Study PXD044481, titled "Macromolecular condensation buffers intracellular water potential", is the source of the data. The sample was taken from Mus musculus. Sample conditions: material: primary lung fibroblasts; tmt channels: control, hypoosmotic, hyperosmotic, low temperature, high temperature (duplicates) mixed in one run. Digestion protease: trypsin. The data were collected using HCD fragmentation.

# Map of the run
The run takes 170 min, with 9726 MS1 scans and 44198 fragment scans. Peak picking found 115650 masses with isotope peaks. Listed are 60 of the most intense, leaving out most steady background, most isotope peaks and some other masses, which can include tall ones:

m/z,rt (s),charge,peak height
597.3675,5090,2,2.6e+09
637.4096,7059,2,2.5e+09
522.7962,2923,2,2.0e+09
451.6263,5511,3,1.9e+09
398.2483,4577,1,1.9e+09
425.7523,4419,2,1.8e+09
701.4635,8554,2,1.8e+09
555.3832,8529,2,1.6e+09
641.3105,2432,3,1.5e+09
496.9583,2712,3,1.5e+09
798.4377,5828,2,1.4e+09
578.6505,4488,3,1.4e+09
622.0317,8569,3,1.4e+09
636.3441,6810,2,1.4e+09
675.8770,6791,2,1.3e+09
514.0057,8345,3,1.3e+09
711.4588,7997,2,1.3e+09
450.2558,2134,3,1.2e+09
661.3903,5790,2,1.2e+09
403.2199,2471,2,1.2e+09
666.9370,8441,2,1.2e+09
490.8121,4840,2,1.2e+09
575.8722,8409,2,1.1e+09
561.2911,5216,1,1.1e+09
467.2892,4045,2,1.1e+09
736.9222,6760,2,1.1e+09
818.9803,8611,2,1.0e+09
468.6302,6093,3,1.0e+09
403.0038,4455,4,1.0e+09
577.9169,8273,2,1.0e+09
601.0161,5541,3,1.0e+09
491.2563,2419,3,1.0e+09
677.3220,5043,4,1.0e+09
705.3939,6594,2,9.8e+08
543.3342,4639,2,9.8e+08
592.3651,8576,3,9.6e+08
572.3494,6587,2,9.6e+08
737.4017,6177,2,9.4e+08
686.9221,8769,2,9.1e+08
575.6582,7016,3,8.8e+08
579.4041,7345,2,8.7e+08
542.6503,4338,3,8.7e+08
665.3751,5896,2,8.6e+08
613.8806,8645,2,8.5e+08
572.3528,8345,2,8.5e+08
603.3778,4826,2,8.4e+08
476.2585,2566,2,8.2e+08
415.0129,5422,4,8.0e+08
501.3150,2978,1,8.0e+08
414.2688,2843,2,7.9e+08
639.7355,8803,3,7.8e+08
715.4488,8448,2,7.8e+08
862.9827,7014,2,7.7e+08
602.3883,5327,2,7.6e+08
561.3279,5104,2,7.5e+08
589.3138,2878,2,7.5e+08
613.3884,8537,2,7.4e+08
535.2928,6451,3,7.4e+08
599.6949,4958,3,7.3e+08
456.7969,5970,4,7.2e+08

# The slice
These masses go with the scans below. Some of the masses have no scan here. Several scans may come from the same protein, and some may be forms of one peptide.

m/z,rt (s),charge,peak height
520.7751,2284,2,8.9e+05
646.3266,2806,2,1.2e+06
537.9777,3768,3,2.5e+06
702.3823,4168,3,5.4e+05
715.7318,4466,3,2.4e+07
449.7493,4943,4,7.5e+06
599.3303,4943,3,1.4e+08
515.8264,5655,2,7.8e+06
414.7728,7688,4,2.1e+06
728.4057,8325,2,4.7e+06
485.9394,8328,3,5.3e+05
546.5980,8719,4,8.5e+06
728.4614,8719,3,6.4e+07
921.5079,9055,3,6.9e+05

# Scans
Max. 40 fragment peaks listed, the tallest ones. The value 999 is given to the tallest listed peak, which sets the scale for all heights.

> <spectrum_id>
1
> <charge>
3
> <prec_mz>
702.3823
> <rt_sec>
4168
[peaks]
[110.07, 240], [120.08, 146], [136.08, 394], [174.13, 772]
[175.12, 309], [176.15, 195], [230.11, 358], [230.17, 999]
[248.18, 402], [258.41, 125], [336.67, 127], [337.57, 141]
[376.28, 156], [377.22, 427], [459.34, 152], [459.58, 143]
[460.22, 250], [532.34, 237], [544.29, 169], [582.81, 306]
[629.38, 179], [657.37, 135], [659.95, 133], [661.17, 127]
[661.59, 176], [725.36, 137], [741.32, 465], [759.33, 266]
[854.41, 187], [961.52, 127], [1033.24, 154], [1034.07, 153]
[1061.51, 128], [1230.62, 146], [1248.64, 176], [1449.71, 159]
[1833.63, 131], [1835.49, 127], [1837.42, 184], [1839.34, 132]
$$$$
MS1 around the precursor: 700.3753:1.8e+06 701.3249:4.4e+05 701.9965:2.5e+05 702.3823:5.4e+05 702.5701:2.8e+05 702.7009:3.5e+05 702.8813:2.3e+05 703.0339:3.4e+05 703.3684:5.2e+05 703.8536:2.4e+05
Leading candidate: not identified

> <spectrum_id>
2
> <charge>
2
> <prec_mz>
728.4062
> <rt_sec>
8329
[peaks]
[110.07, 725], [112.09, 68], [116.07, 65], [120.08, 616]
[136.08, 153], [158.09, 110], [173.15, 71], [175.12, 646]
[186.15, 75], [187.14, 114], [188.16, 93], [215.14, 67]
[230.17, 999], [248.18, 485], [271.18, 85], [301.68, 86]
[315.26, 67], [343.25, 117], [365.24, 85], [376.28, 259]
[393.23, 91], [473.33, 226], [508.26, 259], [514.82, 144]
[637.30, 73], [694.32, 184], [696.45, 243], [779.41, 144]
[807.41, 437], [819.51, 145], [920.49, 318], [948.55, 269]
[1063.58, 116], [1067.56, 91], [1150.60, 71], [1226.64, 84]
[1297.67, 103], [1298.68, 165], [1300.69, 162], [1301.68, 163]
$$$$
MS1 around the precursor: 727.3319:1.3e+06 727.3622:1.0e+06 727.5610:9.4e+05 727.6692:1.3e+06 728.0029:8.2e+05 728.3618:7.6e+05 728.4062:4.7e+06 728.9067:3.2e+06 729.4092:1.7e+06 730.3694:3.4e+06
Leading candidate: [TMT6plex]-YDEGLLFTIR
Assignment confidence: high
Annotated peaks: y1 at 175.12 | y7 at 819.51 | y8 at 948.55 | y9 at 1063.58 | b1 at 393.23 | b2 at 508.26 | b3 at 637.30 | b4 at 694.32 | b5 at 807.41 | b6 at 920.49 | b7 at 1067.56 | y1-NH3 at 158.09 | y2-NH3 at 271.18 | b8-H2O at 1150.60 | a1 at 365.24 | a5 at 779.41 | int(TI-CO) at 187.14 | int(TI) at 215.14 | imm(R-NH3) at 112.09 | imm(F) at 120.08 | imm(Y) at 136.08 | intact tag at 230.17

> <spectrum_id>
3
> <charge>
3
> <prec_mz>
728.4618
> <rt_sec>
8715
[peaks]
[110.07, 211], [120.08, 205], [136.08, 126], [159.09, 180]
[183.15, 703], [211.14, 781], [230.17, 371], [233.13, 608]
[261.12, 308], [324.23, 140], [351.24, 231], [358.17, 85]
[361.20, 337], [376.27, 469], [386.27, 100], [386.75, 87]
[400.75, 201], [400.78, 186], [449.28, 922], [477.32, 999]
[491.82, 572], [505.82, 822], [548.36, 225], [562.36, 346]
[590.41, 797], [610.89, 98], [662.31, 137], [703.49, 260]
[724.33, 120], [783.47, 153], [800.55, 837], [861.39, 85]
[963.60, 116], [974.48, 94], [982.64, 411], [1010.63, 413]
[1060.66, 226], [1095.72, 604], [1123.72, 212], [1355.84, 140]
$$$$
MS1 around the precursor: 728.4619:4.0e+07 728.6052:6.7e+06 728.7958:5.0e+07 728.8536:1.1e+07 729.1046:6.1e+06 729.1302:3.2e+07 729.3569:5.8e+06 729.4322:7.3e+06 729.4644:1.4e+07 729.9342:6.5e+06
Leading candidate: [TMT6plex]-RFPVAPLIPYPLITK[TMT6plex]
Assignment confidence: high
Annotated peaks: y1 at 376.27 | y2 at 477.32 | y3 at 590.41 | y4 at 703.49 | y5 at 800.55 | y5 2+ at 400.78 | y6 at 963.60 | y7 at 1060.66 | b1 at 386.27 | b5 2+ at 400.75 | b6 2+ at 449.28 | b7 at 1010.63 | b7 2+ at 505.82 | b8 at 1123.72 | b8 2+ at 562.36 | b9 2+ at 610.89 | b5-NH3 at 783.47 | a7 at 982.64 | a8 at 1095.72 | int(PL-CO) at 183.15 | int(PL) at 211.14 | int(PY-CO) at 233.13 | int(PY) at 261.12 | int(PLI) at 324.23 | int(PYP) at 358.17 | imm(F) at 120.08 | imm(Y) at 136.08 | intact tag at 230.17

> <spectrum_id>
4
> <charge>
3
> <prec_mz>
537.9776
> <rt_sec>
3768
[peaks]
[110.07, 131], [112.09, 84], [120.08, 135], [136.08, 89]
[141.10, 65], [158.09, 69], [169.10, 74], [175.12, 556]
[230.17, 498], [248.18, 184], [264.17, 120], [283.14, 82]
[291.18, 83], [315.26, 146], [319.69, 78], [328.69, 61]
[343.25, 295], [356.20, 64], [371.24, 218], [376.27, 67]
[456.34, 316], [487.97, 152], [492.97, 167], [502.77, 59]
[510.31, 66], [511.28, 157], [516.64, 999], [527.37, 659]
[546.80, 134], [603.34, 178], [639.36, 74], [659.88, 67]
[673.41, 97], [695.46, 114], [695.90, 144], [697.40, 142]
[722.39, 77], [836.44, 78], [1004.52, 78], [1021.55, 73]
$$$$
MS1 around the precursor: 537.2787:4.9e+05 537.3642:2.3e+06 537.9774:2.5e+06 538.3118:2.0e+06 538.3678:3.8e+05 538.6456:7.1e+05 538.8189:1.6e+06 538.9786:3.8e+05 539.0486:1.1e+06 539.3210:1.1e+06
Leading candidate: [TMT6plex]-IIAPANM[Oxidation]ERPVR
Assignment confidence: high
Annotated peaks: y1 at 175.12 | y3 at 371.24 | y4 2+ at 264.17 | y5 2+ at 328.69 | b1 at 343.25 | b2 at 456.34 | b3 at 527.37 | b5 at 695.46 | y1-NH3 at 158.09 | y4-NH3 at 510.31 | y5-NH3 at 639.36 | y5-H2O 2+ at 319.69 | y9-CH4SO at 1021.55 | a1 at 315.26 | precursor-CH4SO 3+ at 516.64 | int(AP-CO) at 141.10 | int(AP) at 169.10 | int(PAN) at 283.14 | imm(R-NH3) at 112.09 | intact tag at 230.17

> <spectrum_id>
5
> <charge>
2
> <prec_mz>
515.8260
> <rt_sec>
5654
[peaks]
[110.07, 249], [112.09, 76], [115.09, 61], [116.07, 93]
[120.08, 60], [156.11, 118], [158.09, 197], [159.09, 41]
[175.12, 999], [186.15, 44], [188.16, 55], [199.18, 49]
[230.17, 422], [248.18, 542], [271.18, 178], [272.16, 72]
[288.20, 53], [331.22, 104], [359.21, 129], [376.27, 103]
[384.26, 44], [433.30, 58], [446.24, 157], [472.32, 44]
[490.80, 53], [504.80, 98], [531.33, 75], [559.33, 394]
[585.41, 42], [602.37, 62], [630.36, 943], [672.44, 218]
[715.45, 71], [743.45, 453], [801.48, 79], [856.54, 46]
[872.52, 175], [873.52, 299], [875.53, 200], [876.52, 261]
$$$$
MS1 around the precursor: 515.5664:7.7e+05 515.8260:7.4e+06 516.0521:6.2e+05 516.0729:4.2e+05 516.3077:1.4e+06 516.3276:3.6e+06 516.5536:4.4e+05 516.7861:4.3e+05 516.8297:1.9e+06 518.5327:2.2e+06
Leading candidate: [TMT6plex]-ESLALLR
Assignment confidence: low
Alternatives: [TMT6plex]-ESLAILR, low
Annotated peaks (best match): y1 at 175.12 | y2 at 288.20 | y4 at 472.32 | y5 at 585.41 | y6 at 672.44 | b1 at 359.21 | b2 at 446.24 | b3 at 559.33 | b4 at 630.36 | b5 at 743.45 | y1-NH3 at 158.09 | y2-NH3 at 271.18 | y3-NH3 at 384.26 | a1 at 331.22 | a3 at 531.33 | a4 at 602.37 | a5 at 715.45 | int(SLA) at 272.16 | imm(R-NH3) at 112.09 | intact tag at 230.17

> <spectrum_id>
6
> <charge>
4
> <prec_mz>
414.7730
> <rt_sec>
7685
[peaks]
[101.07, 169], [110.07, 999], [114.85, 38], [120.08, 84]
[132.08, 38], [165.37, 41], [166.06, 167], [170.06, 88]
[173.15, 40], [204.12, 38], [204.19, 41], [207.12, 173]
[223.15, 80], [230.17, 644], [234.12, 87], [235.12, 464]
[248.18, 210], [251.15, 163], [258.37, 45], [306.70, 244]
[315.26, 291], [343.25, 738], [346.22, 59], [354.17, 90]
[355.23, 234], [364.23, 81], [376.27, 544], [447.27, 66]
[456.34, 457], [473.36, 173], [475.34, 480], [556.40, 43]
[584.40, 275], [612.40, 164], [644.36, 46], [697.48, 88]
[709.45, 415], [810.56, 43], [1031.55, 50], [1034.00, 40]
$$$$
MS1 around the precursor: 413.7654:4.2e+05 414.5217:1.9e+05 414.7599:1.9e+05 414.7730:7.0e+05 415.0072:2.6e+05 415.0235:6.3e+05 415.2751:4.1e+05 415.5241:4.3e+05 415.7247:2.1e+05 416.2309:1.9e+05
Leading candidate: [TMT6plex]-ILQLLHPHVK[TMT6plex]
Assignment confidence: high
Annotated peaks: y1 at 376.27 | y2 at 475.34 | y3 at 612.40 | y3 2+ at 306.70 | y4 at 709.45 | y4 2+ at 355.23 | b1 at 343.25 | b2 at 456.34 | b3 at 584.40 | b4 at 697.48 | b5 at 810.56 | a1 at 315.26 | a3 at 556.40 | int(HP-CO) at 207.12 | int(LH-CO) at 223.15 | int(HP) at 235.12 | int(LH) at 251.15 | int(LLH) at 364.23 | imm(Q) at 101.07 | imm(H) at 110.07 | intact tag at 230.17

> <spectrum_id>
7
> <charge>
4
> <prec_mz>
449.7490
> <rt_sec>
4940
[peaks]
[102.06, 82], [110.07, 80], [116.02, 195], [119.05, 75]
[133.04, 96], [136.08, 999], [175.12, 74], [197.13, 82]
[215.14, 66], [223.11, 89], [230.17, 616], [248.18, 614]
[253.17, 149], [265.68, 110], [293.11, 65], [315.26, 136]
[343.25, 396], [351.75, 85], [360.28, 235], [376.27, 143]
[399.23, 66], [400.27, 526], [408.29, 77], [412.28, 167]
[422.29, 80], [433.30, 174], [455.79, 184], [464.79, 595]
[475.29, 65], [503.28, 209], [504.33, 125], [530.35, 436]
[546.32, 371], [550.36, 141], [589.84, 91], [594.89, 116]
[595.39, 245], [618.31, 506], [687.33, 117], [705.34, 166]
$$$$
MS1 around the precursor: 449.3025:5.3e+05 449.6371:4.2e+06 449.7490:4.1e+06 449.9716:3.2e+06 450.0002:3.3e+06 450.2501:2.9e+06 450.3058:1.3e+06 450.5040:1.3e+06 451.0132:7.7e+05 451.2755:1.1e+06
Leading candidate: [TMT6plex]-LC[Carbamidomethyl]DSYEIRPGK[TMT6plex]
Assignment confidence: high
Annotated peaks: y1 at 376.27 | y2 at 433.30 | y3 at 530.35 | y3 2+ at 265.68 | y5 2+ at 400.27 | y6 2+ at 464.79 | y7 2+ at 546.32 | y8 2+ at 589.84 | b1 at 343.25 | b2 at 503.28 | b3 at 618.31 | b4 at 705.34 | y6-H2O 2+ at 455.79 | b4-H2O at 687.33 | a1 at 315.26 | a2 at 475.29 | int(YE) at 293.11 | int(EIR) at 399.23 | imm(E) at 102.06 | imm(C(cam)) at 133.04 | imm(Y) at 136.08 | intact tag at 230.17

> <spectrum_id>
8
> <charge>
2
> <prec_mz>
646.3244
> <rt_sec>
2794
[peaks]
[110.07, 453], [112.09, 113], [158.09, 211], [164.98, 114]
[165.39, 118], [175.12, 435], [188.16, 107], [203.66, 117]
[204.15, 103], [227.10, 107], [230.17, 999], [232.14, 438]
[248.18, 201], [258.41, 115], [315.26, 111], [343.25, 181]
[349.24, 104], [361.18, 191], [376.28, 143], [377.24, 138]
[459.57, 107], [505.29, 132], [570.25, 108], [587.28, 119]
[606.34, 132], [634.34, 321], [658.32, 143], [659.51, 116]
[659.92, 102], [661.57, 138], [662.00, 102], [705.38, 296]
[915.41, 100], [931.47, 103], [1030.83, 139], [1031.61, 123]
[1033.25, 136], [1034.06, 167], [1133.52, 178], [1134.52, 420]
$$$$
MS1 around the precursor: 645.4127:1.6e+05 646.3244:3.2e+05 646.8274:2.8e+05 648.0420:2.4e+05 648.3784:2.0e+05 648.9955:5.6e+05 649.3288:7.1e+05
Leading candidate: [TMT6plex]-FQEAPEEGR
Assignment confidence: high
Annotated peaks: y1 at 175.12 | y2 at 232.14 | y3 at 361.18 | y5 at 587.28 | y6 at 658.32 | y8 at 915.41 | b1 at 377.24 | b2 at 505.29 | b3 at 634.34 | b4 at 705.38 | b6 at 931.47 | y1-NH3 at 158.09 | y5-NH3 at 570.25 | a1 at 349.24 | a3 at 606.34 | imm(R-NH3) at 112.09 | intact tag at 230.17

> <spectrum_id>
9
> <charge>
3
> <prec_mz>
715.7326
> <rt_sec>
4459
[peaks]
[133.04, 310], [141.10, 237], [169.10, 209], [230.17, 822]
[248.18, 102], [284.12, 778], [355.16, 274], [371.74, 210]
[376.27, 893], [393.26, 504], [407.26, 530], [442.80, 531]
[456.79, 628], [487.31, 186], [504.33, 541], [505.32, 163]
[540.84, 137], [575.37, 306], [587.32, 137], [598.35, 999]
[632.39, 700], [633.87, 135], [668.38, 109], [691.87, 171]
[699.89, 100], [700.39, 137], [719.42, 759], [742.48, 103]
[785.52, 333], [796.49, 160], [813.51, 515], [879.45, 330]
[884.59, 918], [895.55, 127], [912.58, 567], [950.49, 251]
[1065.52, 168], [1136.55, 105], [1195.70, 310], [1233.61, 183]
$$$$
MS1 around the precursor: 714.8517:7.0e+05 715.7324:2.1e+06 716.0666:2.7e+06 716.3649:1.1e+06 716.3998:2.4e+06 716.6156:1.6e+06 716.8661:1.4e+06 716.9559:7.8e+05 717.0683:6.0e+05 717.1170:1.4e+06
Leading candidate: [TMT6plex]-RVGLSAVPADAC[Carbamidomethyl]SGAQK[TMT6plex]
Assignment confidence: high
Annotated peaks: y1 at 376.27 | y2 at 504.33 | y3 at 575.37 | y4 at 632.39 | y5 at 719.42 | y6 at 879.45 | y7 at 950.49 | y8 at 1065.52 | y9 at 1136.55 | y10 at 1233.61 | b5 at 742.48 | b5 2+ at 371.74 | b6 at 813.51 | b6 2+ at 407.26 | b7 at 912.58 | b7 2+ at 456.79 | b8 2+ at 505.32 | b9 2+ at 540.84 | b10 at 1195.70 | b10 2+ at 598.35 | b11 2+ at 633.87 | y2-NH3 at 487.31 | b6-NH3 at 796.49 | b7-NH3 at 895.55 | a6 at 785.52 | a7 at 884.59 | int(PA-CO) at 141.10 | int(PA) at 169.10 | int(PAD) at 284.12 | int(PADA) at 355.16 | imm(C(cam)) at 133.04 | intact tag at 230.17

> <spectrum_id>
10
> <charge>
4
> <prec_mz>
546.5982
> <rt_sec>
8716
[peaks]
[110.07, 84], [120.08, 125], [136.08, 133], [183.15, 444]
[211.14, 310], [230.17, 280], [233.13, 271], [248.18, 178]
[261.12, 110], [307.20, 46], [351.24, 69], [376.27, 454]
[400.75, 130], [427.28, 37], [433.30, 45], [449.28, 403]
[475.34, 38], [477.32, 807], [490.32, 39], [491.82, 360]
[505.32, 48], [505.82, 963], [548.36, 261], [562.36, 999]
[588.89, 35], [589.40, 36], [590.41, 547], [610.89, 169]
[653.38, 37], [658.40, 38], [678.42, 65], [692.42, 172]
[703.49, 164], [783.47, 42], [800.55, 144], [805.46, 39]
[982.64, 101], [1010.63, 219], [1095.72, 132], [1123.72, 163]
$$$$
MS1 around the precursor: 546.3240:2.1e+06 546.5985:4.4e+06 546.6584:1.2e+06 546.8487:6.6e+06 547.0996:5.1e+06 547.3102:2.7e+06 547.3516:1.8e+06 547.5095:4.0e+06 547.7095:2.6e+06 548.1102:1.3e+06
Same neutral mass as scan 3, in a different charge state and at about the same time. The peaks in common include that scan's b7 2+, b8, b8 2+, b9 2+, y1, y2, y3 and y4.
Leading candidate: [TMT6plex]-RFPVAPLIPYPLITK[TMT6plex]
Assignment confidence: high
Annotated peaks: y1 at 376.27 | y2 at 477.32 | y3 at 590.41 | y4 at 703.49 | b5 2+ at 400.75 | b6 2+ at 449.28 | b7 at 1010.63 | b7 2+ at 505.82 | b8 at 1123.72 | b8 2+ at 562.36 | b9 2+ at 610.89 | b10 2+ at 692.42 | b5-NH3 at 783.47 | a7 at 982.64 | a8 at 1095.72 | int(PL-CO) at 183.15 | int(PL) at 211.14 | int(PY-CO) at 233.13 | int(PY) at 261.12 | imm(F) at 120.08 | imm(Y) at 136.08 | intact tag at 230.17

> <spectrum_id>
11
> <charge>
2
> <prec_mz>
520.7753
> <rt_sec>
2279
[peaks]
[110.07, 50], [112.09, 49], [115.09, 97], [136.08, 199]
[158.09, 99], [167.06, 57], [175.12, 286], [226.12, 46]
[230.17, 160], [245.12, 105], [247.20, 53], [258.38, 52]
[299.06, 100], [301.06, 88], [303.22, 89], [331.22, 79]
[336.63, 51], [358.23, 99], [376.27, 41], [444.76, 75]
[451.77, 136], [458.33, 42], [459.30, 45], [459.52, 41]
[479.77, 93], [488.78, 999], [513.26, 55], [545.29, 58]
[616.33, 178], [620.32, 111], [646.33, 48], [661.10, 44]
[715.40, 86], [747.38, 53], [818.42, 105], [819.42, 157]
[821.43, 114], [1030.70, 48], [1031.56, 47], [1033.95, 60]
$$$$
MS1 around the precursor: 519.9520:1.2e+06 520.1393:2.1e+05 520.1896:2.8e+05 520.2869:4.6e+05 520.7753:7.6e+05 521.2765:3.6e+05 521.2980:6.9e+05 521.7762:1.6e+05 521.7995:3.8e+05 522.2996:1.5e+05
Leading candidate: [TMT6plex]-TM[Oxidation]MAVSR
Assignment confidence: low
Alternatives: [TMT6plex]-TMM[Oxidation]AVSR, low
Annotated peaks (best match): y1 at 175.12 | b1 at 331.22 | y1-NH3 at 158.09 | y2-NH3 at 245.12 | y5-H2O at 545.29 | y6-CH4SO at 646.33 | b4-CH4SO at 616.33 | b5-CH4SO at 715.40 | a1 at 303.22 | precursor-CH4SO 2+ at 488.78 | imm(R-NH3) at 112.09 | intact tag at 230.17

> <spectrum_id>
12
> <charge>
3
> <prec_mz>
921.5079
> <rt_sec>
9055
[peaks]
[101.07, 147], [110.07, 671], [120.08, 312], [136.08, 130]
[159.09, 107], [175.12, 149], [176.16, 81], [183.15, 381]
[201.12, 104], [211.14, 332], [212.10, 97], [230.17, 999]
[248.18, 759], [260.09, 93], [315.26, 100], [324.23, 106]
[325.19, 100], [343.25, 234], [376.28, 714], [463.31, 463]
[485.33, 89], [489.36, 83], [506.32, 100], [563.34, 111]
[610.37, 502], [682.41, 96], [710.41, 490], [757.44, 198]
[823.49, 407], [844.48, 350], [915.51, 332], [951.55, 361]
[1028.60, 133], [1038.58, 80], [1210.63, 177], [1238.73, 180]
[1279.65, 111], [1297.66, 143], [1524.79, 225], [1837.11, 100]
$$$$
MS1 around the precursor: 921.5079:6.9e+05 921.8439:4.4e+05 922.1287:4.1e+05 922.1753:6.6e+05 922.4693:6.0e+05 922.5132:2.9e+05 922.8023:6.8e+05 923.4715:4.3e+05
Leading candidate: [TMT6plex]-LYGFLQSGDSLNPLLASFFSK[TMT6plex]
Assignment confidence: high
Annotated peaks: y1 at 376.28 | y2 at 463.31 | y3 at 610.37 | y4 at 757.44 | y5 at 844.48 | y6 at 915.51 | y7 at 1028.60 | y9 at 1238.73 | b1 at 343.25 | b2 at 506.32 | b3 at 563.34 | b4 at 710.41 | b5 at 823.49 | b6 at 951.55 | b7 at 1038.58 | b9 at 1210.63 | b10 at 1297.66 | b12 at 1524.79 | b10-H2O at 1279.65 | a1 at 315.26 | a4 at 682.41 | int(PL-CO) at 183.15 | int(SL) at 201.12 | int(PL) at 211.14 | int(NP) at 212.10 | int(SGD) at 260.09 | int(PLL) at 324.23 | int(LNP) at 325.19 | imm(Q) at 101.07 | imm(F) at 120.08 | imm(Y) at 136.08 | intact tag at 230.17

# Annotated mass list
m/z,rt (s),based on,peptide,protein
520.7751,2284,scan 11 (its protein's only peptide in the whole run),[TMT6plex]-TM[Oxidation]MAVSR (site uncertain),C1d (rests on one peptide)
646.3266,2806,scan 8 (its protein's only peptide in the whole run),[TMT6plex]-FQEAPEEGR,Fmo5 (rests on one peptide)
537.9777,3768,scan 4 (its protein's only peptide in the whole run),[TMT6plex]-IIAPANM[Oxidation]ERPVR,Abi1 (rests on one peptide)
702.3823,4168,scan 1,unknown,-
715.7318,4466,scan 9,[TMT6plex]-RVGLSAVPADAC[Carbamidomethyl]SGAQK[TMT6plex],Cmas
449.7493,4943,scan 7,[TMT6plex]-LC[Carbamidomethyl]DSYEIRPGK[TMT6plex],Hnrnpr
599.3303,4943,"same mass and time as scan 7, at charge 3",[TMT6plex]-LC[Carbamidomethyl]DSYEIRPGK[TMT6plex],Hnrnpr
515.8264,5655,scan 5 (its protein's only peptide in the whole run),[TMT6plex]-ESLALLR (I or L uncertain),Mcf2l (or a close relative) (rests on one peptide)
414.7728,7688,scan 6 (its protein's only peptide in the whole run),[TMT6plex]-ILQLLHPHVK[TMT6plex],Dgcr8 (rests on one peptide)
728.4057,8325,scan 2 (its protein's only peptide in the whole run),[TMT6plex]-YDEGLLFTIR,Envelope protein (Q3U4K5) (rests on one peptide)
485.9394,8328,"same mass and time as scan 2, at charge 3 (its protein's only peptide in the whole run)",[TMT6plex]-YDEGLLFTIR,Envelope protein (Q3U4K5) (rests on one peptide)
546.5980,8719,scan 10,[TMT6plex]-RFPVAPLIPYPLITK[TMT6plex],Rbm25
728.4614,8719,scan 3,[TMT6plex]-RFPVAPLIPYPLITK[TMT6plex],Rbm25
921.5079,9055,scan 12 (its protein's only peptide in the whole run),[TMT6plex]-LYGFLQSGDSLNPLLASFFSK[TMT6plex],Ppp6r1 (rests on one peptide)